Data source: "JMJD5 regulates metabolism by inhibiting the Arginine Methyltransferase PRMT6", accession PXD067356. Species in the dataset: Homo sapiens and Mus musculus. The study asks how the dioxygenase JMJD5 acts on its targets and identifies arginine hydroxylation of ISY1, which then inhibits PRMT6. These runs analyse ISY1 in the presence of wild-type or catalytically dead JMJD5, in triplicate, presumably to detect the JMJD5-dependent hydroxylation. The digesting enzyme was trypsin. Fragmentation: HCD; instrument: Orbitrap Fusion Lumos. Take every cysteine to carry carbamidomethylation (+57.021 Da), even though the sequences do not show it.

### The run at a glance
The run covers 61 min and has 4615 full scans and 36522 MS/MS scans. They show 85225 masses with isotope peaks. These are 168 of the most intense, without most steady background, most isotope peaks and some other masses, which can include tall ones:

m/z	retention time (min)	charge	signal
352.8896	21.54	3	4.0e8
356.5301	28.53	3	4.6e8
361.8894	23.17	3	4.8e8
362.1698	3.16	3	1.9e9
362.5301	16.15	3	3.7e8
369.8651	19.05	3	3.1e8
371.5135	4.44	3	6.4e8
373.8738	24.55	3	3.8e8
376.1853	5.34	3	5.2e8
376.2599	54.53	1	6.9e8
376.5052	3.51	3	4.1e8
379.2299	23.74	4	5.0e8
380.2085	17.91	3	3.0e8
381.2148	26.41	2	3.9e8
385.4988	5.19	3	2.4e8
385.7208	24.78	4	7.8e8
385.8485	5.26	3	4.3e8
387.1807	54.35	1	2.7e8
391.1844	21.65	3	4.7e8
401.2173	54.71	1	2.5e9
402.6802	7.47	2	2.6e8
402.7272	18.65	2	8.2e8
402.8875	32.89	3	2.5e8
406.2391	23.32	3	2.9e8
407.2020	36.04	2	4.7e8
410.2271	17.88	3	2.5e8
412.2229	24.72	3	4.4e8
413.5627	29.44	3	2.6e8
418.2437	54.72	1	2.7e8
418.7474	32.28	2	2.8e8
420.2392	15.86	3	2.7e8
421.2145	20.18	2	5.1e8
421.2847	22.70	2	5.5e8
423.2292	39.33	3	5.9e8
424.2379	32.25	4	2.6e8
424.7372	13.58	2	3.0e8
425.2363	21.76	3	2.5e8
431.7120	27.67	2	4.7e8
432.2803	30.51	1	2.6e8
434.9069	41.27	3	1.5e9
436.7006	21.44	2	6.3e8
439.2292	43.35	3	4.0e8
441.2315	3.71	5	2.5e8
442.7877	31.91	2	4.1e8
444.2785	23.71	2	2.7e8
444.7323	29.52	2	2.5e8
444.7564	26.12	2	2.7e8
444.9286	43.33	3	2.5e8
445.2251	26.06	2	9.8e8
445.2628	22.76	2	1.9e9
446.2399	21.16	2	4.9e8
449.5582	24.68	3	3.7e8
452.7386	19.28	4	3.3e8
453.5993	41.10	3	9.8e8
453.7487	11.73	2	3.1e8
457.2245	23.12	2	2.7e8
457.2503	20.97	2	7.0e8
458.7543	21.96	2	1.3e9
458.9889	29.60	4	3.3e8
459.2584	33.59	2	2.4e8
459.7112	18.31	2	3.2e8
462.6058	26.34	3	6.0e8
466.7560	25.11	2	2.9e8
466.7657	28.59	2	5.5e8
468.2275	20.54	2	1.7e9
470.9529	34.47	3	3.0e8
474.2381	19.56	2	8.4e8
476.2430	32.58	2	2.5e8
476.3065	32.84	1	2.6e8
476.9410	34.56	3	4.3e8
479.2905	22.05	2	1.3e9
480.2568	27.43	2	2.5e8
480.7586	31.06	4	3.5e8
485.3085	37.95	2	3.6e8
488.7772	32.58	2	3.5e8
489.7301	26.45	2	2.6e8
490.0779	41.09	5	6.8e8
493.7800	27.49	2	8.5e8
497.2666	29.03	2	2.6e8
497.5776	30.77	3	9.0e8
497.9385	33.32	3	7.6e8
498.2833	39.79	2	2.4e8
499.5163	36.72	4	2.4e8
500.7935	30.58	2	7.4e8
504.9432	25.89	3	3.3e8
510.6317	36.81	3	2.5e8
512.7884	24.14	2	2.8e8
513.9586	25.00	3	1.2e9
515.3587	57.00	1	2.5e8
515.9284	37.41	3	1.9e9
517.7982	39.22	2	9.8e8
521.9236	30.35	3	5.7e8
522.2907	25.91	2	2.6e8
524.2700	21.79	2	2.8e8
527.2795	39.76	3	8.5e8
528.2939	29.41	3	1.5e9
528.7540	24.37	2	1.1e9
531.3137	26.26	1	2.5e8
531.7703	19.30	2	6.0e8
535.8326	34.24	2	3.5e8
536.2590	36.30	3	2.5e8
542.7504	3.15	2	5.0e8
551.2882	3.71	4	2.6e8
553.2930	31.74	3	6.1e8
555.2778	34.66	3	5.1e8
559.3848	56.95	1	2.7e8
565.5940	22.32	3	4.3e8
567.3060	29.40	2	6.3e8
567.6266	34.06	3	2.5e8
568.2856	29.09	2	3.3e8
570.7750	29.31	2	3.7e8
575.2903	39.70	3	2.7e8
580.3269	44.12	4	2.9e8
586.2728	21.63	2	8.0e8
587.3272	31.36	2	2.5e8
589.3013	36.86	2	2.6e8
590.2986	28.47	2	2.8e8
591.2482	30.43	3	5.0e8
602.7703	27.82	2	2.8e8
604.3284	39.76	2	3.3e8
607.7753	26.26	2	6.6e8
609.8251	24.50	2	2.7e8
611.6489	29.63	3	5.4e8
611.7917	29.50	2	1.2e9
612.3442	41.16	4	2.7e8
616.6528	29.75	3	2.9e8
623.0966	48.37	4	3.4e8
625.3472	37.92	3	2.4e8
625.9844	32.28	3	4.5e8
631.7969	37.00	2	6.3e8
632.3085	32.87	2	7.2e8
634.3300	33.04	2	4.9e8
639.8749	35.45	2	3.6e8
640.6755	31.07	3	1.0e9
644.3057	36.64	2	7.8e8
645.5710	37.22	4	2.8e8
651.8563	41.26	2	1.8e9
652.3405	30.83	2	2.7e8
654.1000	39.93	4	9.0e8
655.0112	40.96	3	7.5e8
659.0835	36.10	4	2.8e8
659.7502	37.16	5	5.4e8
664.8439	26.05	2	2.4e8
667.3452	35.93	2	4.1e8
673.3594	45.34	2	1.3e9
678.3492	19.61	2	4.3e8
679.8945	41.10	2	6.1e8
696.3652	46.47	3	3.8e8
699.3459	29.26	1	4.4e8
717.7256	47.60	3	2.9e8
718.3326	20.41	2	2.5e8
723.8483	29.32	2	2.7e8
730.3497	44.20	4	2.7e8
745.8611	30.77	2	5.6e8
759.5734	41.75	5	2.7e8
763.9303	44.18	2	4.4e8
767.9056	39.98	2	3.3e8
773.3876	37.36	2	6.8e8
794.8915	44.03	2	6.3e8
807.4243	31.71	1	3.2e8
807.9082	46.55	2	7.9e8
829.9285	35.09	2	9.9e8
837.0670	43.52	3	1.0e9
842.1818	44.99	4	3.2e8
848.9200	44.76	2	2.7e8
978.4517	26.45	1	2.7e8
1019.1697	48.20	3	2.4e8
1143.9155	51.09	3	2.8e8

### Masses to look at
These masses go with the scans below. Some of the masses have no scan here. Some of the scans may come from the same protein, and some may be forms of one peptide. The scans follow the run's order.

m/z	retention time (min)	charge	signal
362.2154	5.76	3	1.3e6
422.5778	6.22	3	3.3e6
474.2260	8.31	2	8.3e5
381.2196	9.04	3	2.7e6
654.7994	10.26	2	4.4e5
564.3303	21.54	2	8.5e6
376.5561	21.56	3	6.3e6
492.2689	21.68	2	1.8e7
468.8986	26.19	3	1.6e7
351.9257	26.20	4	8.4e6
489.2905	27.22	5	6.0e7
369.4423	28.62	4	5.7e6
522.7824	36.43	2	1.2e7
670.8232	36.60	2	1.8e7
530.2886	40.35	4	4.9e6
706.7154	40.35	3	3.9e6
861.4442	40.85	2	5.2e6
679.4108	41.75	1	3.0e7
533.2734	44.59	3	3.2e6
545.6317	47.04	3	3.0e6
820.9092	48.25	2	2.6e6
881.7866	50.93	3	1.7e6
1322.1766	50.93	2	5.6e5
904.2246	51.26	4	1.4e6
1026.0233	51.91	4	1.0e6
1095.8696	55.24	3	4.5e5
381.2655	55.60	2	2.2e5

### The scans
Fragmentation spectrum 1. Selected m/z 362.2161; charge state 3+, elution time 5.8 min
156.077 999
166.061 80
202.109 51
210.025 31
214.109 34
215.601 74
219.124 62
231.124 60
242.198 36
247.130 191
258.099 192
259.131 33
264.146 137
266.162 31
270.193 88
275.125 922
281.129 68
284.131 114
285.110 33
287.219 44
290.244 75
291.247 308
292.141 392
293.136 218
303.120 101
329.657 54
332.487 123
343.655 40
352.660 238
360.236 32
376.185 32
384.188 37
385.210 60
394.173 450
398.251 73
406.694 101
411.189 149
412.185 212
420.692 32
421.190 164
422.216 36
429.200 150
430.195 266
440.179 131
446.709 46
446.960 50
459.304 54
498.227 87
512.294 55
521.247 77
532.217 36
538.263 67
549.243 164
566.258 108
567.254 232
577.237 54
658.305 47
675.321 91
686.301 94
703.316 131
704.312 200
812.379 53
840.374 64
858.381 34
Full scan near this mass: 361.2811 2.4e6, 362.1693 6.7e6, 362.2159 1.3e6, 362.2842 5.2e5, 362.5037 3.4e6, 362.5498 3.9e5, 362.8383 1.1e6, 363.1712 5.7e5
Call: RIQNNVRGK
Estimated confidence: 0.90
Next best: n/a
Fragment ions:
156.077 999 ?
166.061 80 ?
202.109 51 ?
210.025 31 ?
214.109 34 ?
215.601 74 ?
219.124 62 ?
231.124 60 ?
242.198 36 a2
247.130 191 ?
258.099 192 ?
259.131 33 ?
264.146 137 ?
266.162 31 ?
270.193 88 b2
275.125 922 ?
281.129 68 ?
284.131 114 ?
285.110 33 ?
287.219 44 ?
290.244 75 ?
291.247 308 ?
292.141 392 ?
293.136 218 ?
303.120 101 ?
329.657 54 ?
332.487 123 ?
343.655 40 ?
352.660 238 ?
360.236 32 y3
376.185 32 ?
384.188 37 ?
385.210 60 ?
394.173 450 ?
398.251 73 b3
406.694 101 ?
411.189 149 ?
412.185 212 ?
420.692 32 ?
421.190 164 ?
422.216 36 ?
429.200 150 ?
430.195 266 ?
440.179 131 ?
446.709 46 ?
446.960 50 ?
459.304 54 y4
498.227 87 ?
512.294 55 b4
521.247 77 ?
532.217 36 ?
538.263 67 ?
549.243 164 ?
566.258 108 ?
567.254 232 ?
577.237 54 ?
658.305 47 ?
675.321 91 ?
686.301 94 ?
703.316 131 ?
704.312 200 ?
812.379 53 ?
840.374 64 ?
858.381 34 ?

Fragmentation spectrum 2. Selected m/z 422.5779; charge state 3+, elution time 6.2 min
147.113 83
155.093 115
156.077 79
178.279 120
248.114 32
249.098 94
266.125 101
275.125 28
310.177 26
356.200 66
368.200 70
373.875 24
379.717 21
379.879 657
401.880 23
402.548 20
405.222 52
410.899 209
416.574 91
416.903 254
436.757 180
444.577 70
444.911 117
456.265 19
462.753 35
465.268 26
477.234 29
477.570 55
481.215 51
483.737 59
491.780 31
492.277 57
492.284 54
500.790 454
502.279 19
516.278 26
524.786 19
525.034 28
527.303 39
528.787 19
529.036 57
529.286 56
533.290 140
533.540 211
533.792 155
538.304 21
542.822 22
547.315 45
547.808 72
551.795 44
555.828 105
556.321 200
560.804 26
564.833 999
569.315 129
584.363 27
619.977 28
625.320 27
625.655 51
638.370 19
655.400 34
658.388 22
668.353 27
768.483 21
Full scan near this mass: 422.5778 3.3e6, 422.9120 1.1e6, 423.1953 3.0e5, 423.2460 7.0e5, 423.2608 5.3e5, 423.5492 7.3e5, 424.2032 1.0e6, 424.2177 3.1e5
Call: HQTNLARRAAK
Estimated confidence: 0.98
Next best: n/a
Fragment ions:
147.113 83 y1
155.093 115 ?
156.077 79 ?
178.279 120 ?
248.114 32 b2-H2O
249.098 94 b2-NH3
266.125 101 b2
275.125 28 ?
310.177 26 ?
356.200 66 ?
368.200 70 ?
373.875 24 ?
379.717 21 ?
379.879 657 ?
401.880 23 ?
402.548 20 ?
405.222 52 ?
410.899 209 ?
416.574 91 p-H2O+++
416.903 254 p-NH3+++
436.757 180 ?
444.577 70 ?
444.911 117 ?
456.265 19 ?
462.753 35 ?
465.268 26 ?
477.234 29 ?
477.570 55 ?
481.215 51 b4
483.737 59 ?
491.780 31 ?
492.277 57 ?
492.284 54 ?
500.790 454 ?
502.279 19 ?
516.278 26 b9-NH3++
524.786 19 b9++
525.034 28 ?
527.303 39 ?
528.787 19 ?
529.036 57 ?
529.286 56 ?
533.290 140 ?
533.540 211 ?
533.792 155 ?
538.304 21 ?
542.822 22 ?
547.315 45 ?
547.808 72 ?
551.795 44 b10-NH3++
555.828 105 y10-H2O++
556.321 200 y10-NH3++
560.804 26 ?
564.833 999 y10++
569.315 129 ?
584.363 27 y5-NH3
619.977 28 ?
625.320 27 ?
625.655 51 ?
638.370 19 ?
655.400 34 y6-NH3
658.388 22 ?
668.353 27 ?
768.483 21 y7-NH3

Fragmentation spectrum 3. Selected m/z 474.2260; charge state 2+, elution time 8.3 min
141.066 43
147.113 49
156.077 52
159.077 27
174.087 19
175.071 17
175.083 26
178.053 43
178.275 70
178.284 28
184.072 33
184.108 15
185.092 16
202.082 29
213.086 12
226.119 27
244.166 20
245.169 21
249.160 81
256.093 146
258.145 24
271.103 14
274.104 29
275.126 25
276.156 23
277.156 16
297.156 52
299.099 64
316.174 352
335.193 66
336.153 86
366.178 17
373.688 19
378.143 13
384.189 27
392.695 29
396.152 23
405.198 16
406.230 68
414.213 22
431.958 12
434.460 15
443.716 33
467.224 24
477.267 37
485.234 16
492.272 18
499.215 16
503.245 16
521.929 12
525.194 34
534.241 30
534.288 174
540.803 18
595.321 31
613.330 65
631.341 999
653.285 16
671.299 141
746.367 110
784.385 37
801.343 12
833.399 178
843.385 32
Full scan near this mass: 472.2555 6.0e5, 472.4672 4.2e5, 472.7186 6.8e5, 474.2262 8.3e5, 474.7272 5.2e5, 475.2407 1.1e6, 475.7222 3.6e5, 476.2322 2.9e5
Call: YLHEEEK
Estimated confidence: 0.99
Next best: n/a
Fragment ions:
141.066 43 ?
147.113 49 y1
156.077 52 ?
159.077 27 ?
174.087 19 ?
175.071 17 ?
175.083 26 ?
178.053 43 ?
178.275 70 ?
178.284 28 ?
184.072 33 ?
184.108 15 ?
185.092 16 ?
202.082 29 ?
213.086 12 ?
226.119 27 ?
244.166 20 ?
245.169 21 ?
249.160 81 a2
256.093 146 ?
258.145 24 y2-H2O
271.103 14 ?
274.104 29 ?
275.126 25 ?
276.156 23 y2
277.156 16 b2
297.156 52 ?
299.099 64 ?
316.174 352 ?
335.193 66 ?
336.153 86 y5++
366.178 17 ?
373.688 19 ?
378.143 13 ?
384.189 27 ?
392.695 29 y6++
396.152 23 ?
405.198 16 y3
406.230 68 ?
414.213 22 b3
431.958 12 ?
434.460 15 ?
443.716 33 ?
467.224 24 ?
477.267 37 ?
485.234 16 ?
492.272 18 ?
499.215 16 ?
503.245 16 ?
521.929 12 ?
525.194 34 ?
534.241 30 y4
534.288 174 ?
540.803 18 ?
595.321 31 ?
613.330 65 ?
631.341 999 ?
653.285 16 y5-H2O
671.299 141 y5
746.367 110 ?
784.385 37 y6
801.343 12 b6
833.399 178 ?
843.385 32 ?

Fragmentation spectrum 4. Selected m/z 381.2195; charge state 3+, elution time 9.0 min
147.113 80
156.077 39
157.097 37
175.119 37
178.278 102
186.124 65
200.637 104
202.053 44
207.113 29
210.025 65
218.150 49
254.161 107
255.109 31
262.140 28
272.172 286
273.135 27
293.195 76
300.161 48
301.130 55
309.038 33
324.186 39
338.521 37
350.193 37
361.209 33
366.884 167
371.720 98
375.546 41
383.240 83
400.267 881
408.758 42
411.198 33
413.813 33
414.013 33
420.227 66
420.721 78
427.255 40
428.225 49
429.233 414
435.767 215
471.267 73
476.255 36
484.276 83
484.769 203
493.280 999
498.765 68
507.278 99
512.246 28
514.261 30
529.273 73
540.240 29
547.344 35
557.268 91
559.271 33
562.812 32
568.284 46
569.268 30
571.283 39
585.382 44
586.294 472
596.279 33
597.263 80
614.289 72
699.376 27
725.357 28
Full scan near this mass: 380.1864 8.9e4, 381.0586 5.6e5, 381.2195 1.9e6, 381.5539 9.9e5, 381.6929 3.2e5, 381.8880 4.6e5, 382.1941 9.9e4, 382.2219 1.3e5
Call: [Carbamyl]-IDREGKPRK
Estimated confidence: 0.90
Next best: n/a
Fragment ions:
147.113 80 y1
156.077 39 ?
157.097 37 b1
175.119 37 ?
178.278 102 ?
186.124 65 GK internal
200.637 104 y3++
202.053 44 ?
207.113 29 ?
210.025 65 ?
218.150 49 ?
254.161 107 PR internal
255.109 31 ?
262.140 28 ?
272.172 286 ?
273.135 27 ?
293.195 76 y5++
300.161 48 ?
301.130 55 ?
309.038 33 ?
324.186 39 ?
338.521 37 ?
350.193 37 ?
361.209 33 ?
366.884 167 ?
371.720 98 ?
375.546 41 p-NH3+++
383.240 83 y3-NH3
400.267 881 y3
408.758 42 ?
411.198 33 b3-NH3
413.813 33 ?
414.013 33 ?
420.227 66 ?
420.721 78 ?
427.255 40 y7-NH3++
428.225 49 b3
429.233 414 ?
435.767 215 y7++
471.267 73 REGK internal
476.255 36 ?
484.276 83 y8-H2O++
484.769 203 y8-NH3++
493.280 999 y8++
498.765 68 ?
507.278 99 ?
512.246 28 ?
514.261 30 ?
529.273 73 a4
540.240 29 b4-NH3
547.344 35 ?
557.268 91 b4
559.271 33 ?
562.812 32 ?
568.284 46 ?
569.268 30 ?
571.283 39 ?
585.382 44 y5
586.294 472 a5
596.279 33 b5-H2O
597.263 80 b5-NH3
614.289 72 b5
699.376 27 ?
725.357 28 b6-NH3

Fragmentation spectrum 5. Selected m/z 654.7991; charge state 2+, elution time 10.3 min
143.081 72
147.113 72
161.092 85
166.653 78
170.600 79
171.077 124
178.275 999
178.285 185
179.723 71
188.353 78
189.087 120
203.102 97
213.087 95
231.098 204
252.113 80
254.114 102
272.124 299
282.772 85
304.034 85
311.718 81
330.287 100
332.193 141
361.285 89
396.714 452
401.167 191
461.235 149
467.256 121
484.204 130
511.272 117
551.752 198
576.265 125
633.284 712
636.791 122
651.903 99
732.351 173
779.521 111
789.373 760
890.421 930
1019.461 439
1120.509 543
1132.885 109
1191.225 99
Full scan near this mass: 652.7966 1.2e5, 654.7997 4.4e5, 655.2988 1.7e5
Call: STTETGVGDEGQK
Estimated confidence: 0.99
Next best: n/a
Fragment ions:
143.081 72 ?
147.113 72 y1
161.092 85 a2
166.653 78 ?
170.600 79 ?
171.077 124 b2-H2O
178.275 999 ?
178.285 185 ?
179.723 71 ?
188.353 78 ?
189.087 120 b2
203.102 97 TT internal
213.087 95 TE-H2O internal
231.098 204 TE internal
252.113 80 ?
254.114 102 ?
272.124 299 b3-H2O
282.772 85 ?
304.034 85 ?
311.718 81 ?
330.287 100 ?
332.193 141 y3
361.285 89 ?
396.714 452 ?
401.167 191 b4-H2O
461.235 149 y4
467.256 121 ?
484.204 130 ?
511.272 117 ?
551.752 198 y11-H2O++
576.265 125 y5
633.284 712 y6
636.791 122 ?
651.903 99 ?
732.351 173 y7
779.521 111 ?
789.373 760 y8
890.421 930 y9
1019.461 439 y10
1120.509 543 y11
1132.885 109 ?
1191.225 99 ?

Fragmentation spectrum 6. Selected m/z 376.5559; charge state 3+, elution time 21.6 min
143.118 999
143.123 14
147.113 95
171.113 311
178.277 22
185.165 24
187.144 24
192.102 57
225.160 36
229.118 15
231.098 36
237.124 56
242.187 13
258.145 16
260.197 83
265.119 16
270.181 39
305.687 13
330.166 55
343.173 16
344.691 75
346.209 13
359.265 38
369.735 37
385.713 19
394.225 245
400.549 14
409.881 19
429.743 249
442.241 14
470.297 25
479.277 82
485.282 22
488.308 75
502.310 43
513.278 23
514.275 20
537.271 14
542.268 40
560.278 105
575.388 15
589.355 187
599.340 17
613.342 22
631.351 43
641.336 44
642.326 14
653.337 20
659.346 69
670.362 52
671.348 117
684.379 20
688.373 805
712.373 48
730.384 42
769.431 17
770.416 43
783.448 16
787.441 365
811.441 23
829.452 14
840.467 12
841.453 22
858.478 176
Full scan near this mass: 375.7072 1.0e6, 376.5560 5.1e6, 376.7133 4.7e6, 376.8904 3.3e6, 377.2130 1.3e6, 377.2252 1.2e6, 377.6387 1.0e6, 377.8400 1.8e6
Call: GLVAVGERAQK
Estimated confidence: 0.99
Next best: n/a
Fragment ions:
143.118 999 a2
143.123 14 ?
147.113 95 y1
171.113 311 b2
178.277 22 ?
185.165 24 ?
187.144 24 ?
192.102 57 ?
225.160 36 ?
229.118 15 ?
231.098 36 ?
237.124 56 ?
242.187 13 a3
258.145 16 y2-NH3
260.197 83 ?
265.119 16 ?
270.181 39 b3
305.687 13 ?
330.166 55 ?
343.173 16 GER internal
344.691 75 y6++
346.209 13 y3
359.265 38 ?
369.735 37 ?
385.713 19 y7-NH3++
394.225 245 y7++
400.549 14 ?
409.881 19 ?
429.743 249 y8++
442.241 14 VGER internal
470.297 25 ?
479.277 82 y9++
485.282 22 y4-NH3
488.308 75 ?
502.310 43 y4
513.278 23 ?
514.275 20 ?
537.271 14 ?
542.268 40 ?
560.278 105 ?
575.388 15 ?
589.355 187 ?
599.340 17 ?
613.342 22 y5-H2O
631.351 43 y5
641.336 44 ?
642.326 14 ?
653.337 20 ?
659.346 69 ?
670.362 52 y6-H2O
671.348 117 y6-NH3
684.379 20 ?
688.373 805 y6
712.373 48 ?
730.384 42 ?
769.431 17 y7-H2O
770.416 43 y7-NH3
783.448 16 ?
787.441 365 y7
811.441 23 ?
829.452 14 ?
840.467 12 y8-H2O
841.453 22 y8-NH3
858.478 176 y8

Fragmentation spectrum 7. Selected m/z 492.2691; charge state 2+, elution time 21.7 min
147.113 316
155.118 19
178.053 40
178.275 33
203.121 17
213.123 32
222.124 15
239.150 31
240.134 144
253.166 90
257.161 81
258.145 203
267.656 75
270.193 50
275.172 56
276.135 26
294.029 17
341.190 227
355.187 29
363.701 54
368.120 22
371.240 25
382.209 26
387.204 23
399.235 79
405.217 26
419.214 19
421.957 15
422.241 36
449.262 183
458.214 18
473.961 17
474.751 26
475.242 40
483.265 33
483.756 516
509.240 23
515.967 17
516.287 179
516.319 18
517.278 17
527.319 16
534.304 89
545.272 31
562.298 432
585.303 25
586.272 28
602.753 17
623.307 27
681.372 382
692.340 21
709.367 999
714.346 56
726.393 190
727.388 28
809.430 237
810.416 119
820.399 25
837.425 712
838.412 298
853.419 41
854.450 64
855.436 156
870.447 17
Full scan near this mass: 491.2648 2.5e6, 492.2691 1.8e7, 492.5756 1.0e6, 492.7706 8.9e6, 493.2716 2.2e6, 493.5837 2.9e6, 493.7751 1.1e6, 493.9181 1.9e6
Call: IREYFQK
Estimated confidence: 0.99
Next best: n/a
Fragment ions:
147.113 316 y1
155.118 19 ?
178.053 40 ?
178.275 33 ?
203.121 17 ?
213.123 32 ?
222.124 15 ?
239.150 31 ?
240.134 144 ?
253.166 90 b2-NH3
257.161 81 y2-H2O
258.145 203 y2-NH3
267.656 75 ?
270.193 50 b2
275.172 56 y2
276.135 26 FQ internal
294.029 17 ?
341.190 227 ?
355.187 29 b5++
363.701 54 ?
368.120 22 ?
371.240 25 a3
382.209 26 b3-NH3
387.204 23 ?
399.235 79 b3
405.217 26 y3-NH3
419.214 19 b6++
421.957 15 ?
422.241 36 y3
449.262 183 ?
458.214 18 ?
473.961 17 ?
474.751 26 ?
475.242 40 ?
483.265 33 p-H2O++
483.756 516 p-NH3++
509.240 23 ?
515.967 17 ?
516.287 179 ?
516.319 18 ?
517.278 17 ?
527.319 16 ?
534.304 89 a4
545.272 31 b4-NH3
562.298 432 b4
585.303 25 y4
586.272 28 ?
602.753 17 ?
623.307 27 ?
681.372 382 a5
692.340 21 b5-NH3
709.367 999 b5
714.346 56 y5
726.393 190 ?
727.388 28 ?
809.430 237 a6
810.416 119 ?
820.399 25 b6-NH3
837.425 712 b6
838.412 298 ?
853.419 41 y6-NH3
854.450 64 ?
855.436 156 ?
870.447 17 y6

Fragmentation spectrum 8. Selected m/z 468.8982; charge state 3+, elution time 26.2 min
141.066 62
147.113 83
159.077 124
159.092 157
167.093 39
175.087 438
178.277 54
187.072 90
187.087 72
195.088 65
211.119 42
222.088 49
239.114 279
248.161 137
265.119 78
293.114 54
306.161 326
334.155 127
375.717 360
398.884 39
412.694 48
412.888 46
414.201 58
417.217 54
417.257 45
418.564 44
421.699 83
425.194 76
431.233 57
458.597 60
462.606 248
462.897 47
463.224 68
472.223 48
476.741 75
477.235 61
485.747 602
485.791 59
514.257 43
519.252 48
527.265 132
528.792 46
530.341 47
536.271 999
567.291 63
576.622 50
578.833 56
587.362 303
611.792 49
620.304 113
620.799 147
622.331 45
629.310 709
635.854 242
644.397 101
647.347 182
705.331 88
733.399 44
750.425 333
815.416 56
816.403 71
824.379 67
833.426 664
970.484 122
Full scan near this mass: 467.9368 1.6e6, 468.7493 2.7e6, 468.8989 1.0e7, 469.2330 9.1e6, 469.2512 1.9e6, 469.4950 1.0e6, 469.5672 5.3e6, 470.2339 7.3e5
Call: FWTHWNRETK
Estimated confidence: 0.99
Next best: n/a
Fragment ions:
141.066 62 ?
147.113 83 y1
159.077 124 ?
159.092 157 W immonium
167.093 39 ?
175.087 438 ?
178.277 54 ?
187.072 90 ?
187.087 72 ?
195.088 65 ?
211.119 42 TH-CO internal
222.088 49 ?
239.114 279 TH internal
248.161 137 y2
265.119 78 ?
293.114 54 ?
306.161 326 a2
334.155 127 b2
375.717 360 ?
398.884 39 ?
412.694 48 ?
412.888 46 ?
414.201 58 ?
417.217 54 y6++
417.257 45 ?
418.564 44 ?
421.699 83 ?
425.194 76 WTH internal
431.233 57 ?
458.597 60 ?
462.606 248 ?
462.897 47 p-H2O+++
463.224 68 p-NH3+++
472.223 48 ?
476.741 75 y7-H2O++
477.235 61 y7-NH3++
485.747 602 y7++
485.791 59 ?
514.257 43 ?
519.252 48 ?
527.265 132 y8-H2O++
528.792 46 ?
530.341 47 ?
536.271 999 y8++
567.291 63 ?
576.622 50 ?
578.833 56 ?
587.362 303 ?
611.792 49 ?
620.304 113 y9-H2O++
620.799 147 y9-NH3++
622.331 45 ?
629.310 709 y9++
635.854 242 ?
644.397 101 ?
647.347 182 y5
705.331 88 ?
733.399 44 ?
750.425 333 ?
815.416 56 y6-H2O
816.403 71 y6-NH3
824.379 67 ?
833.426 664 y6
970.484 122 y7

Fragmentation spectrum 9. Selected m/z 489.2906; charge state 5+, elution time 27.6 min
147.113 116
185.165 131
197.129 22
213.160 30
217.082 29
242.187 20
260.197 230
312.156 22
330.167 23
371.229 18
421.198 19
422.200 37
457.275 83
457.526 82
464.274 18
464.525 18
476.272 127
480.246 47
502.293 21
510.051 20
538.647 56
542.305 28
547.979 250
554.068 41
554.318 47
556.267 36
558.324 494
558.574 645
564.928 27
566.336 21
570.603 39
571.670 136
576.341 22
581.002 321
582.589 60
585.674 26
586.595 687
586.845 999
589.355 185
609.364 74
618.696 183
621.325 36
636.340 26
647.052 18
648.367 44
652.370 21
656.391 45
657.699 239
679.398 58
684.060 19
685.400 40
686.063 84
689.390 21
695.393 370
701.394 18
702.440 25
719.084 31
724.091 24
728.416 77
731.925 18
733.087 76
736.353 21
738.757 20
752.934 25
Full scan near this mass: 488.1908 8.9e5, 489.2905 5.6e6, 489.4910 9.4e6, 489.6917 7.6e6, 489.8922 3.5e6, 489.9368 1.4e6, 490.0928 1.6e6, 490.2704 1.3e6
Call: unknown

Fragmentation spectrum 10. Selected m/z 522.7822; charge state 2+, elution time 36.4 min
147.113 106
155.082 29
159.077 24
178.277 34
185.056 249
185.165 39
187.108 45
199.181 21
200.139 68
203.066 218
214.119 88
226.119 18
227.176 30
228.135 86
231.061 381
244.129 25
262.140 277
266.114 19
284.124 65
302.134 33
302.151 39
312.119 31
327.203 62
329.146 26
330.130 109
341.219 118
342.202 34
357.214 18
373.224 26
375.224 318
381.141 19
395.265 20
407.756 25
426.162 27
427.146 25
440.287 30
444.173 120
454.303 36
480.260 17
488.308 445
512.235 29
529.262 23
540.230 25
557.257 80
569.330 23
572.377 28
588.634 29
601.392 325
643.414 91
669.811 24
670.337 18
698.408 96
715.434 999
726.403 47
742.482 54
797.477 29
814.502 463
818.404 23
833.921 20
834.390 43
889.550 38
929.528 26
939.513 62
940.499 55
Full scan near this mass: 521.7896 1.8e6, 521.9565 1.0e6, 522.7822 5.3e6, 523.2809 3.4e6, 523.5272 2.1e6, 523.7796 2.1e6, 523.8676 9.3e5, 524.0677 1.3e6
Call: DDVNILLDK
Estimated confidence: 0.99
Next best: n/a
Fragment ions:
147.113 106 y1
155.082 29 ?
159.077 24 ?
178.277 34 ?
185.056 249 ?
185.165 39 ?
187.108 45 ?
199.181 21 IL-CO internal
200.139 68 NI-CO internal
203.066 218 a2
214.119 88 VN internal
226.119 18 ?
227.176 30 IL internal
228.135 86 NI internal
231.061 381 b2
244.129 25 y2-H2O
262.140 277 y2
266.114 19 ?
284.124 65 ?
302.134 33 a3
302.151 39 ?
312.119 31 b3-H2O
327.203 62 VNI internal
329.146 26 DVN internal
330.130 109 b3
341.219 118 NIL internal
342.202 34 LLD internal
357.214 18 y3-H2O
373.224 26 ?
375.224 318 y3
381.141 19 ?
395.265 20 ?
407.756 25 y7++
426.162 27 b4-H2O
427.146 25 b4-NH3
440.287 30 VNIL internal
444.173 120 b4
454.303 36 NILL internal
480.260 17 ?
488.308 445 y4
512.235 29 ?
529.262 23 a5
540.230 25 b5-NH3
557.257 80 b5
569.330 23 ?
572.377 28 ?
588.634 29 ?
601.392 325 y5
643.414 91 ?
669.811 24 ?
670.337 18 b6
698.408 96 y6-NH3
715.434 999 y6
726.403 47 ?
742.482 54 ?
797.477 29 y7-NH3
814.502 463 y7
818.404 23 ?
833.921 20 ?
834.390 43 ?
889.550 38 ?
929.528 26 y8
939.513 62 ?
940.499 55 ?
Apparently also in the isolation window: GPFVAVVGVAK, 2+, precursor 522.32. Ions: 155.082 = b2; 302.151 = b3; 572.377 = y6; 643.414 = y7; 742.482 = y8; 889.550 = y9

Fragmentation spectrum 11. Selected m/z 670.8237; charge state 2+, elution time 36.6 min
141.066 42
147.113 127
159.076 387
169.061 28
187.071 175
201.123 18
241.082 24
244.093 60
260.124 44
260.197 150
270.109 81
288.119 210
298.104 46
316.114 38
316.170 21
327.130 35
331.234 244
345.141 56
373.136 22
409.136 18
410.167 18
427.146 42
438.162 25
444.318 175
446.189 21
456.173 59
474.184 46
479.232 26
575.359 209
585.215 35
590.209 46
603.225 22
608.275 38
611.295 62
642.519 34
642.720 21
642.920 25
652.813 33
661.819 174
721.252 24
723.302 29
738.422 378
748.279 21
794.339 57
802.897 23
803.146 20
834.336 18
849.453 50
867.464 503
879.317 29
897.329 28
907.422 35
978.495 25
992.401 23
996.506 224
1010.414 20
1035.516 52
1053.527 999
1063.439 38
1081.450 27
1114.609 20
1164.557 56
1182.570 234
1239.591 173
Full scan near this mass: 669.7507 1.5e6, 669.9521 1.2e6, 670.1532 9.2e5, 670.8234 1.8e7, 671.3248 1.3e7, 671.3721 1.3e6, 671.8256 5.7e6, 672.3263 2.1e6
Call: TGEGEEYMLALK
Estimated confidence: 0.99
Next best: n/a
Fragment ions:
141.066 42 b2-H2O
147.113 127 y1
159.076 387 b2
169.061 28 GE-H2O internal
187.071 175 GE internal
201.123 18 ?
241.082 24 ?
244.093 60 GEG internal
260.124 44 a3
260.197 150 y2
270.109 81 b3-H2O
288.119 210 b3
298.104 46 EGE-H2O internal
316.114 38 EGE internal
316.170 21 MLA internal
327.130 35 b4-H2O
331.234 244 y3
345.141 56 b4
373.136 22 GEGE internal
409.136 18 ?
410.167 18 ?
427.146 42 ?
438.162 25 ?
444.318 175 y4
446.189 21 a5
456.173 59 b5-H2O
474.184 46 b5
479.232 26 YMLA internal
575.359 209 y5
585.215 35 b6-H2O
590.209 46 ?
603.225 22 b6
608.275 38 ?
611.295 62 y11-H2O++
642.519 34 ?
642.720 21 ?
642.920 25 ?
652.813 33 ?
661.819 174 p-H2O++
721.252 24 ?
723.302 29 ?
738.422 378 y6
748.279 21 b7-H2O
794.339 57 ?
802.897 23 ?
803.146 20 ?
834.336 18 ?
849.453 50 y7-H2O
867.464 503 y7
879.317 29 b8-H2O
897.329 28 b8
907.422 35 ?
978.495 25 y8-H2O
992.401 23 b9-H2O
996.506 224 y8
1010.414 20 b9
1035.516 52 y9-H2O
1053.527 999 y9
1063.439 38 b10-H2O
1081.450 27 b10
1114.609 20 ?
1164.557 56 y10-H2O
1182.570 234 y10
1239.591 173 y11

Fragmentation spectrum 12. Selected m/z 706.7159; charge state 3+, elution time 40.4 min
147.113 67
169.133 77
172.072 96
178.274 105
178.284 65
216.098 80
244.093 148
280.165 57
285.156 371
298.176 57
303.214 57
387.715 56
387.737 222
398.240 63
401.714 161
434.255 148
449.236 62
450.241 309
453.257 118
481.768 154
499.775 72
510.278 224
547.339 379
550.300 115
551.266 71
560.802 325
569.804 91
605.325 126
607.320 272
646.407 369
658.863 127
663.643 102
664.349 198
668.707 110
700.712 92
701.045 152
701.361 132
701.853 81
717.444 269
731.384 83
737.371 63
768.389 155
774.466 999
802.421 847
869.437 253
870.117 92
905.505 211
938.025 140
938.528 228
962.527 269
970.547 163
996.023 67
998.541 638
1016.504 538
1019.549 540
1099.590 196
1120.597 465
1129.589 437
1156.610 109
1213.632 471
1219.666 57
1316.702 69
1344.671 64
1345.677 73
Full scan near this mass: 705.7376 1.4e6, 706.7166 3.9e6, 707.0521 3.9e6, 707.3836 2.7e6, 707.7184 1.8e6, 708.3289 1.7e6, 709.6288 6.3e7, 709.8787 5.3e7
Call: DQFLRAAPVTGGMGAVLMRK
Estimated confidence: 0.99
Next best: n/a
Fragment ions:
147.113 67 y1
169.133 77 ?
172.072 96 ?
178.274 105 ?
178.284 65 ?
216.098 80 a2
244.093 148 b2
280.165 57 PVT-H2O internal
285.156 371 ?
298.176 57 PVT internal
303.214 57 y2
387.715 56 ?
387.737 222 y7++
398.240 63 ?
401.714 161 b7++
434.255 148 y3
449.236 62 ?
450.241 309 b8++
453.257 118 y8++
481.768 154 y9++
499.775 72 b9++
510.278 224 y10++
547.339 379 y4
550.300 115 b10++
551.266 71 ?
560.802 325 y11++
569.804 91 b11-H2O++
605.325 126 ?
607.320 272 b12++
646.407 369 y5
658.863 127 y13++
663.643 102 ?
664.349 198 ?
668.707 110 ?
700.712 92 p-H2O+++
701.045 152 p-NH3+++
701.361 132 ?
701.853 81 ?
717.444 269 y6
731.384 83 b6
737.371 63 ?
768.389 155 ?
774.466 999 y7
802.421 847 b7
869.437 253 ?
870.117 92 ?
905.505 211 y8
938.025 140 y18++
938.528 228 y18++ isotope
962.527 269 y9
970.547 163 a9
996.023 67 ?
998.541 638 b9
1016.504 538 ?
1019.549 540 y10
1099.590 196 b10
1120.597 465 y11
1129.589 437 ?
1156.610 109 b11
1213.632 471 b12
1219.666 57 y12
1316.702 69 ?
1344.671 64 b13
1345.677 73 b13 isotope

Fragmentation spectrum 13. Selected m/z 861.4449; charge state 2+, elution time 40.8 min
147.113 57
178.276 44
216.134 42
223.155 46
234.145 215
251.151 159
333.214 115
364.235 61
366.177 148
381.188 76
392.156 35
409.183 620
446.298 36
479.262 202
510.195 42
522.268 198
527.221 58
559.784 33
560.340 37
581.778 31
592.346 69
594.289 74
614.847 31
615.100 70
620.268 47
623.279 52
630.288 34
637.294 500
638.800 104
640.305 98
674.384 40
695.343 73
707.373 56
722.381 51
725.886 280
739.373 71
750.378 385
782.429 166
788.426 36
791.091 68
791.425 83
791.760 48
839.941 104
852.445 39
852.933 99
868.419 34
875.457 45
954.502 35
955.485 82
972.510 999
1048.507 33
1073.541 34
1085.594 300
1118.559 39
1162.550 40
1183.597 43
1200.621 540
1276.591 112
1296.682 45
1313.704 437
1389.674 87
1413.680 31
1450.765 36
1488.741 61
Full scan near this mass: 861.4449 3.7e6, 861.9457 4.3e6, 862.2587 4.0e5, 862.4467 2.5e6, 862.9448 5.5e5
Call: [Carbamyl]-DIHLDLPSNNNLVSK
Estimated confidence: 0.85
Next best: other (0.15)
Fragment ions:
147.113 57 y1
178.276 44 ?
216.134 42 y2-H2O
223.155 46 IH-CO internal
234.145 215 y2
251.151 159 IH internal
333.214 115 y3
364.235 61 IHL internal
366.177 148 HLD internal
381.188 76 a3
392.156 35 ?
409.183 620 b3
446.298 36 y4
479.262 202 IHLD internal
510.195 42 ?
522.268 198 b4
527.221 58 PSNNN internal
559.784 33 ?
560.340 37 y5
581.778 31 b10++
592.346 69 ?
594.289 74 ?
614.847 31 ?
615.100 70 ?
620.268 47 ?
623.279 52 ?
630.288 34 b11-NH3++
637.294 500 b5
638.800 104 b11++
640.305 98 PSNNNL internal
674.384 40 y6
695.343 73 b12++
707.373 56 ?
722.381 51 a6
725.886 280 y13++
739.373 71 ?
750.378 385 b6
782.429 166 y14++
788.426 36 y7
791.091 68 ?
791.425 83 ?
791.760 48 ?
839.941 104 ?
852.445 39 p-H2O++
852.933 99 p-NH3++
868.419 34 ?
875.457 45 y8
954.502 35 y9-H2O
955.485 82 y9-NH3
972.510 999 y9
1048.507 33 b9
1073.541 34 ?
1085.594 300 y10
1118.559 39 ?
1162.550 40 b10
1183.597 43 y11-NH3
1200.621 540 y11
1276.591 112 b11
1296.682 45 y12-NH3
1313.704 437 y12
1389.674 87 b12
1413.680 31 ?
1450.765 36 y13
1488.741 61 b13

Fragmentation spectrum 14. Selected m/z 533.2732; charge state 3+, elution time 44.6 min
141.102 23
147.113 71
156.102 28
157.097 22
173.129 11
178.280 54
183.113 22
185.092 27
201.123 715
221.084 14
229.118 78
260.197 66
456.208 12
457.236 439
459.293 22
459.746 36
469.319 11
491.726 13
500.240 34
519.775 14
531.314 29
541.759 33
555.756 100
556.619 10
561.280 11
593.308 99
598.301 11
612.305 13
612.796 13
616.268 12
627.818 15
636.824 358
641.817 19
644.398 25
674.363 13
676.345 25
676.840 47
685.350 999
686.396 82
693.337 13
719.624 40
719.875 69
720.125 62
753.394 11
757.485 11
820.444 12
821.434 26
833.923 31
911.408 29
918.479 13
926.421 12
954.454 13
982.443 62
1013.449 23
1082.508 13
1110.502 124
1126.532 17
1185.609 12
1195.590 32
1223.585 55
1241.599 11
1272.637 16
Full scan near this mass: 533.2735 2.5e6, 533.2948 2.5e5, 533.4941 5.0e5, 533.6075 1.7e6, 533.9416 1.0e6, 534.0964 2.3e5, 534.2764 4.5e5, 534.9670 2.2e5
Call: DIPSFERYMAQLK
Estimated confidence: 0.99
Next best: n/a
Fragment ions:
141.102 23 ?
147.113 71 y1
156.102 28 ?
157.097 22 PS-CO internal
173.129 11 ?
178.280 54 ?
183.113 22 ?
185.092 27 PS internal
201.123 715 a2
221.084 14 ?
229.118 78 b2
260.197 66 y2
456.208 12 ?
457.236 439 y11+++
459.293 22 y4
459.746 36 ?
469.319 11 ?
491.726 13 ?
500.240 34 ?
519.775 14 y8++
531.314 29 ?
541.759 33 ?
555.756 100 ?
556.619 10 ?
561.280 11 ?
593.308 99 y9++
598.301 11 ?
612.305 13 ?
612.796 13 ?
616.268 12 ?
627.818 15 y10-H2O++
636.824 358 y10++
641.817 19 ?
644.398 25 ?
674.363 13 ?
676.345 25 y11-H2O++
676.840 47 y11-NH3++
685.350 999 y11++
686.396 82 ?
693.337 13 ?
719.624 40 ?
719.875 69 ?
720.125 62 ?
753.394 11 y6
757.485 11 ?
820.444 12 ?
821.434 26 ?
833.923 31 ?
911.408 29 ?
918.479 13 ?
926.421 12 ?
954.454 13 ?
982.443 62 ?
1013.449 23 ?
1082.508 13 ?
1110.502 124 ?
1126.532 17 ?
1185.609 12 y9
1195.590 32 ?
1223.585 55 ?
1241.599 11 ?
1272.637 16 y10

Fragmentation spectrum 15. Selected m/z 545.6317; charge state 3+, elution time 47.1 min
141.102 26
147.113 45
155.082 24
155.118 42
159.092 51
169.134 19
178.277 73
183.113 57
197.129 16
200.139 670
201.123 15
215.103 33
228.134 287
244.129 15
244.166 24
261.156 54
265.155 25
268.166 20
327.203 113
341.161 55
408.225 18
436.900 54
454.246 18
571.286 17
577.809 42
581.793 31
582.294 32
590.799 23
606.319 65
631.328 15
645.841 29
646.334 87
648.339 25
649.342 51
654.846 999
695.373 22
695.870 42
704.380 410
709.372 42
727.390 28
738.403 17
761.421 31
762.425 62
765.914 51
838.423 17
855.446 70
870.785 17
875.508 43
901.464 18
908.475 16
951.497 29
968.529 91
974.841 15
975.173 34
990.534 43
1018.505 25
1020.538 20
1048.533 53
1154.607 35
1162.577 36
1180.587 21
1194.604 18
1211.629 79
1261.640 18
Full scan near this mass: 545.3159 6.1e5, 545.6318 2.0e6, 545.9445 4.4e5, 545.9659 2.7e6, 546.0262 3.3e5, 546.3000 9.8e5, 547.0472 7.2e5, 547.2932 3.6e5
Call: NIVPGWLQRYFNK
Estimated confidence: 0.99
Next best: n/a
Fragment ions:
141.102 26 ?
147.113 45 y1
155.082 24 PG internal
155.118 42 ?
159.092 51 W immonium
169.134 19 VP-CO internal
178.277 73 ?
183.113 57 ?
197.129 16 VP internal
200.139 670 a2
201.123 15 ?
215.103 33 ?
228.134 287 b2
244.129 15 y2-NH3
244.166 24 ?
261.156 54 y2
265.155 25 ?
268.166 20 ?
327.203 113 b3
341.161 55 PGW internal
408.225 18 y3
436.900 54 y10+++
454.246 18 PGWL internal
571.286 17 y4
577.809 42 y8++
581.793 31 ?
582.294 32 ?
590.799 23 ?
606.319 65 y9++
631.328 15 ?
645.841 29 ?
646.334 87 y10-NH3++
648.339 25 ?
649.342 51 b6-H2O
654.846 999 y10++
695.373 22 ?
695.870 42 y11-NH3++
704.380 410 y11++
709.372 42 ?
727.390 28 y5
738.403 17 PGWLQR internal
761.421 31 ?
762.425 62 b7-H2O
765.914 51 ?
838.423 17 y6-NH3
855.446 70 y6
870.785 17 ?
875.508 43 ?
901.464 18 ?
908.475 16 ?
951.497 29 y7-NH3
968.529 91 y7
974.841 15 ?
975.173 34 ?
990.534 43 ?
1018.505 25 ?
1020.538 20 ?
1048.533 53 ?
1154.607 35 y8
1162.577 36 ?
1180.587 21 ?
1194.604 18 y9-NH3
1211.629 79 y9
1261.640 18 ?

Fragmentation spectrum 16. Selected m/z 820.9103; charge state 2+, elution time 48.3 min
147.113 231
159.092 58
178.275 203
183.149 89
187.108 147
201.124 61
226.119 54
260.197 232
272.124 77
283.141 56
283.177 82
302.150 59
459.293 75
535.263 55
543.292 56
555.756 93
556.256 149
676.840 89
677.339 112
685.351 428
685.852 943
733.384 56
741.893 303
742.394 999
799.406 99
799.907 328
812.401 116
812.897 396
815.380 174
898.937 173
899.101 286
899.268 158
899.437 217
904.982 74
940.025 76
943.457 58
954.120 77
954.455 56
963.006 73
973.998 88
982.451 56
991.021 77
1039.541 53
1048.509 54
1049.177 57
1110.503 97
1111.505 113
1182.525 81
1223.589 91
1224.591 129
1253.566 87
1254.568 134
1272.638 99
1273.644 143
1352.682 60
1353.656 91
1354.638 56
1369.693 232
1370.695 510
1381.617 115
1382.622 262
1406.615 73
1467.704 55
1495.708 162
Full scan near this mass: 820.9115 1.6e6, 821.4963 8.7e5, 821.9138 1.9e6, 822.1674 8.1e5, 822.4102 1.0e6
Relative to scan 14, this peptide measures about 43.01 Da heavier. Recurring here: scan 14's y1, y2, y4, y10 and y11++. Moved by the same mass: scan 14's b2 to 272.124.
Call: [Carbamyl]-DIPSFERYMAQLK
Estimated confidence: 0.85
Next best: other (0.15)
Fragment ions:
147.113 231 y1
159.092 58 ?
178.275 203 ?
183.149 89 ?
187.108 147 ?
201.124 61 ?
226.119 54 ?
260.197 232 y2
272.124 77 b2
283.141 56 ?
283.177 82 ?
302.150 59 ?
459.293 75 y4
535.263 55 ?
543.292 56 ?
555.756 93 ?
556.256 149 ?
676.840 89 y11-NH3++
677.339 112 y11-NH3++ isotope
685.351 428 y11++
685.852 943 ?
733.384 56 y12-NH3++
741.893 303 y12++
742.394 999 ?
799.406 99 ?
799.907 328 ?
812.401 116 p-NH3++
812.897 396 ?
815.380 174 ?
898.937 173 ?
899.101 286 ?
899.268 158 ?
899.437 217 ?
904.982 74 ?
940.025 76 ?
943.457 58 ?
954.120 77 ?
954.455 56 ?
963.006 73 ?
973.998 88 ?
982.451 56 ?
991.021 77 ?
1039.541 53 ?
1048.509 54 ?
1049.177 57 ?
1110.503 97 ?
1111.505 113 ?
1182.525 81 b9
1223.589 91 ?
1224.591 129 ?
1253.566 87 b10
1254.568 134 b10 isotope
1272.638 99 y10
1273.644 143 y10 isotope
1352.682 60 ?
1353.656 91 ?
1354.638 56 ?
1369.693 232 y11
1370.695 510 ?
1381.617 115 b11
1382.622 262 ?
1406.615 73 ?
1467.704 55 ?
1495.708 162 ?

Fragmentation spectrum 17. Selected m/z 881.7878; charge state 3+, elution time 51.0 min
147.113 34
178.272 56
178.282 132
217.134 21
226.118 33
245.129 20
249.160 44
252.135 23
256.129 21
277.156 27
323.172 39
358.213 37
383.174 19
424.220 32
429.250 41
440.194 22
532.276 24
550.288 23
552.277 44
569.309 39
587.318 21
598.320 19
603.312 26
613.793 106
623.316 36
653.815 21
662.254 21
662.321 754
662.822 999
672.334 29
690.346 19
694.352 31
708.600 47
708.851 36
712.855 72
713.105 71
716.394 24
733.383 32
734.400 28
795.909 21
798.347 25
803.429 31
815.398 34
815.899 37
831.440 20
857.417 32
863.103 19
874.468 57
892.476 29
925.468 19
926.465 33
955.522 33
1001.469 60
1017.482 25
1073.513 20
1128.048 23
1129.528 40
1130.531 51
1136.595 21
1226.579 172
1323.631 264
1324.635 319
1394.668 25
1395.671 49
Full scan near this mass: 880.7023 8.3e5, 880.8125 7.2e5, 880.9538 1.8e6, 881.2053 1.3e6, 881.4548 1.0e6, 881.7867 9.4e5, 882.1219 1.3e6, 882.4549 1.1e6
Call: YLSSVLASAPFLAPPGAGSYAAGAGGYK
Estimated confidence: 0.99
Next best: n/a
Fragment ions:
147.113 34 y1
178.272 56 ?
178.282 132 ?
217.134 21 PF-CO internal
226.118 33 PGA internal
245.129 20 PF internal
249.160 44 a2
252.135 23 PPG internal
256.129 21 SAP internal
277.156 27 b2
323.172 39 APPG internal
358.213 37 PFL internal
383.174 19 ?
424.220 32 y4
429.250 41 APFL internal
440.194 22 ?
532.276 24 b5-H2O
550.288 23 b5
552.277 44 y6
569.309 39 ?
587.318 21 ?
598.320 19 ?
603.312 26 ?
613.793 106 y14++
623.316 36 y7
653.815 21 ?
662.254 21 ?
662.321 754 y15++
662.822 999 y15++ isotope
672.334 29 ?
690.346 19 ?
694.352 31 y8
708.600 47 ?
708.851 36 ?
712.855 72 ?
713.105 71 ?
716.394 24 b7-H2O
733.383 32 ?
734.400 28 ?
795.909 21 ?
798.347 25 ?
803.429 31 b8-H2O
815.398 34 ?
815.899 37 ?
831.440 20 ?
857.417 32 y9
863.103 19 ?
874.468 57 b9-H2O
892.476 29 b9
925.468 19 ?
926.465 33 ?
955.522 33 ?
1001.469 60 y11
1017.482 25 ?
1073.513 20 ?
1128.048 23 ?
1129.528 40 y13
1130.531 51 y13 isotope
1136.595 21 b11
1226.579 172 y14
1323.631 264 y15
1324.635 319 y15 isotope
1394.668 25 y16
1395.671 49 ?

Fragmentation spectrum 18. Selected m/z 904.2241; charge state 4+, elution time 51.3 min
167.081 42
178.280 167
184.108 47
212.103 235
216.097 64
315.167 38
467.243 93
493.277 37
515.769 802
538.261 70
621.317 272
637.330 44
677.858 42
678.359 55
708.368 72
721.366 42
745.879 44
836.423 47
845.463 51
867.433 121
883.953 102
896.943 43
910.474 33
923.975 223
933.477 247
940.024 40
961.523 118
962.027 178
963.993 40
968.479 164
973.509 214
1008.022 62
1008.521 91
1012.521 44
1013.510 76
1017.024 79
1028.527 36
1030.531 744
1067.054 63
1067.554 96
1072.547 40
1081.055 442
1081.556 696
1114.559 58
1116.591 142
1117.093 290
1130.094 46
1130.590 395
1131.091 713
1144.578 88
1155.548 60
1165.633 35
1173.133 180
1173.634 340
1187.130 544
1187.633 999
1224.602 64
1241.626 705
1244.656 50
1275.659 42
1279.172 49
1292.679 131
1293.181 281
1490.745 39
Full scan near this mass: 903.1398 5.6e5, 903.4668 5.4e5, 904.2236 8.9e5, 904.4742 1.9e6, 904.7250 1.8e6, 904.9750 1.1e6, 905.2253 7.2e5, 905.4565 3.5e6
Call: SPRSPQLSDFGLERYIVSQVLPNPPQAVNNYK
Estimated confidence: 0.90
Next best: n/a
Fragment ions:
167.081 42 b2-H2O
178.280 167 ?
184.108 47 PN-CO internal
212.103 235 PN internal
216.097 64 SQ internal
315.167 38 VSQ internal
467.243 93 y8++
493.277 37 PPQAV internal
515.769 802 y9++
538.261 70 y4
621.317 272 y11++
637.330 44 y5
677.858 42 y12++
678.359 55 b18+++
708.368 72 y6
721.366 42 ?
745.879 44 ?
836.423 47 y7
845.463 51 ?
867.433 121 b15++
883.953 102 ?
896.943 43 ?
910.474 33 ?
923.975 223 b16++
933.477 247 y8
940.024 40 ?
961.523 118 ?
962.027 178 ?
963.993 40 ?
968.479 164 b9
973.509 214 b17++
1008.022 62 b18-H2O++
1008.521 91 b18-NH3++
1012.521 44 ?
1013.510 76 y9-NH3
1017.024 79 b18++
1028.527 36 ?
1030.531 744 y9
1067.054 63 ?
1067.554 96 ?
1072.547 40 b19-NH3++
1081.055 442 b19++
1081.556 696 b19++ isotope
1114.559 58 ?
1116.591 142 ?
1117.093 290 ?
1130.094 46 ?
1130.590 395 b20++
1131.091 713 b20++ isotope
1144.578 88 y10
1155.548 60 b11-NH3
1165.633 35 ?
1173.133 180 ?
1173.634 340 ?
1187.130 544 b21++
1187.633 999 b21++ isotope
1224.602 64 y11-NH3
1241.626 705 y11
1244.656 50 ?
1275.659 42 ?
1279.172 49 ?
1292.679 131 b23++
1293.181 281 b23++ isotope
1490.745 39 ?

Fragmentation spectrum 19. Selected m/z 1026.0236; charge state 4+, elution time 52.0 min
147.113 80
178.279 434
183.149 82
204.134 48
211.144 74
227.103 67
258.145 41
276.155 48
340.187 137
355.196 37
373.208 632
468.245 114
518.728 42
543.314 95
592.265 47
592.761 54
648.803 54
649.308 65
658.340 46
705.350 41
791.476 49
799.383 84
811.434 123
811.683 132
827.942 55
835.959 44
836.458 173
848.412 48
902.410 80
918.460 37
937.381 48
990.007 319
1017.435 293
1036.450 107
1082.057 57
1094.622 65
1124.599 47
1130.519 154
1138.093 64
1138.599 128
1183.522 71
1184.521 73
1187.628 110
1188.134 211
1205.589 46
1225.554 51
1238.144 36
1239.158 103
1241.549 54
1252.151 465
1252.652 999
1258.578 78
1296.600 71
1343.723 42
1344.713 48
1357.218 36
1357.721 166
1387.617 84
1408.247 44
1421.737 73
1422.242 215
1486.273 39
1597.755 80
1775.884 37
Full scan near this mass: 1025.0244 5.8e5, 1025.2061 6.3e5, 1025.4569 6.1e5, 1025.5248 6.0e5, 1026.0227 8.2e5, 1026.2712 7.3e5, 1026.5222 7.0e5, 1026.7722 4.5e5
Call: AFERCSEGVFLLTTTPRPVIVEPLEQLDDEDGLPEK selected as M+1
Estimated confidence: 0.99
Next best: n/a
Fragment ions:
147.113 80 y1
178.279 434 ?
183.149 82 PL-CO internal
204.134 48 ?
211.144 74 PL internal
227.103 67 EP internal
258.145 41 y2-H2O
276.155 48 y2
340.187 137 EPL internal
355.196 37 y3-H2O
373.208 632 y3
468.245 114 PLEQ internal
518.728 42 b9++
543.314 95 y5
592.265 47 b10++
592.761 54 ?
648.803 54 b11++
649.308 65 b11++ isotope
658.340 46 y6
705.350 41 b12++
791.476 49 ?
799.383 84 y14++
811.434 123 ?
811.683 132 ?
827.942 55 ?
835.959 44 ?
836.458 173 ?
848.412 48 b15-NH3++
902.410 80 y8
918.460 37 ?
937.381 48 b8
990.007 319 ?
1017.435 293 y9
1036.450 107 b9
1082.057 57 ?
1094.622 65 ?
1124.599 47 ?
1130.519 154 y10
1138.093 64 b20++
1138.599 128 b20++ isotope
1183.522 71 b10
1184.521 73 b10 isotope
1187.628 110 b21++
1188.134 211 b21++ isotope
1205.589 46 b32+++
1225.554 51 ?
1238.144 36 ?
1239.158 103 ?
1241.549 54 y11-NH3
1252.151 465 b22++
1252.652 999 b22++ isotope
1258.578 78 y11
1296.600 71 b11
1343.723 42 ?
1344.713 48 ?
1357.218 36 b24++
1357.721 166 b24++ isotope
1387.617 84 y12
1408.247 44 ?
1421.737 73 b25++
1422.242 215 b25++ isotope
1486.273 39 ?
1597.755 80 y14
1775.884 37 ?

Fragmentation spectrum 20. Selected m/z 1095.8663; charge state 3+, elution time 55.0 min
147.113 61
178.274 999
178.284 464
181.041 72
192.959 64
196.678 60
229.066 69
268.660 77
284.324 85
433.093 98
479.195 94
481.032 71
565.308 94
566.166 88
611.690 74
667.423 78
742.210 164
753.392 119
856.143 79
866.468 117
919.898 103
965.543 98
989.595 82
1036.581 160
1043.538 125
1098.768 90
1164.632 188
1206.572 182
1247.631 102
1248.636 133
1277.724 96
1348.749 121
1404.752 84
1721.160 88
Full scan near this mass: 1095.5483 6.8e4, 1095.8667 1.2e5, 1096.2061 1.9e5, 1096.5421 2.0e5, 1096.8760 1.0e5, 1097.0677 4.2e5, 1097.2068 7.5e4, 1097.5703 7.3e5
Call: unidentified

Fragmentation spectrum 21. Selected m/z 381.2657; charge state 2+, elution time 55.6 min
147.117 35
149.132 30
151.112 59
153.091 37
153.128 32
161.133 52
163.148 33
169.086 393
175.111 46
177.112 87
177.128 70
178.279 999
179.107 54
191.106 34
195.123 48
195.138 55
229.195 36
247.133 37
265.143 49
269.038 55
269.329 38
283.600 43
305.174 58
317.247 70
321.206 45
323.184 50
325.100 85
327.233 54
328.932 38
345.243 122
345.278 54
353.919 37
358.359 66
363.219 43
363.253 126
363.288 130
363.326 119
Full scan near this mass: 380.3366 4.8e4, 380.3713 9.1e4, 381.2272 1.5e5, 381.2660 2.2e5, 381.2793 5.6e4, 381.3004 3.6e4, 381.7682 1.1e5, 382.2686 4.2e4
Call: unidentified

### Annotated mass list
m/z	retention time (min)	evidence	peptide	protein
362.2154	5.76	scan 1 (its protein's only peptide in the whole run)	RIQNNVRGK	DTWD1 (rests on one peptide)
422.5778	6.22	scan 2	HQTNLARRAAK	SF3A2
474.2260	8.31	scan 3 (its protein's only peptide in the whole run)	YLHEEEK	KIAA1217 (rests on one peptide)
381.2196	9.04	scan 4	[Carbamyl]-IDREGKPRK	RPS12
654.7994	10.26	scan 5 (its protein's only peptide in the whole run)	STTETGVGDEGQK	MED12L (rests on one peptide)
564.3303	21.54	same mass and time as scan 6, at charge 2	GLVAVGERAQK	SON
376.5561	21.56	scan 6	GLVAVGERAQK	SON
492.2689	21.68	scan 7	IREYFQK	SKA3
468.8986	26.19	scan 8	FWTHWNRETK	SF3A2
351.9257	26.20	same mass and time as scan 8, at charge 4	FWTHWNRETK	SF3A2
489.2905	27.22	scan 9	unknown	-
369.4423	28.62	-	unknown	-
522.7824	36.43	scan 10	DDVNILLDK	SKA3
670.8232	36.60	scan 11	TGEGEEYMLALK	POLR3G
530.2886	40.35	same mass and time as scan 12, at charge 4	DQFLRAAPVTGGMGAVLMRK	SON
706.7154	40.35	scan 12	DQFLRAAPVTGGMGAVLMRK	SON
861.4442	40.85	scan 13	[Carbamyl]-DIHLDLPSNNNLVSK	SON
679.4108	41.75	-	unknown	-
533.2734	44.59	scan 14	DIPSFERYMAQLK	PSMD8
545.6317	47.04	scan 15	NIVPGWLQRYFNK	NUP153
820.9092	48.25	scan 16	[Carbamyl]-DIPSFERYMAQLK	PSMD8
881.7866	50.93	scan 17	YLSSVLASAPFLAPPGAGSYAAGAGGYK	PRR12
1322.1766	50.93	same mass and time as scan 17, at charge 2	YLSSVLASAPFLAPPGAGSYAAGAGGYK	PRR12
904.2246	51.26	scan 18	SPRSPQLSDFGLERYIVSQVLPNPPQAVNNYK	SKA3
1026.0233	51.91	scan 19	AFERCSEGVFLLTTTPRPVIVEPLEQLDDEDGLPEK selected as M+1	SFPQ
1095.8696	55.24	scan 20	unknown	-
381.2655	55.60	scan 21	unknown	-

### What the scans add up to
- Scans 2 and 8: 2 peptides of Splicing factor 3A subunit 2 (SF3A2, Q15428). These scans cover residues 78-88 and 195-204 of its 464 residues.
- Scans 6, 12 and 13: 3 peptides of Protein SON (SON, P18583). These scans cover residues 1663-1677, 2296-2315 and 2345-2355 of its 2426 residues.
- Scans 7, 10 and 18: 3 peptides of Spindle and kinetochore-associated protein 3 (SKA3, Q8IX90). These scans cover residues 56-64, 93-99 and 152-183 of its 412 residues.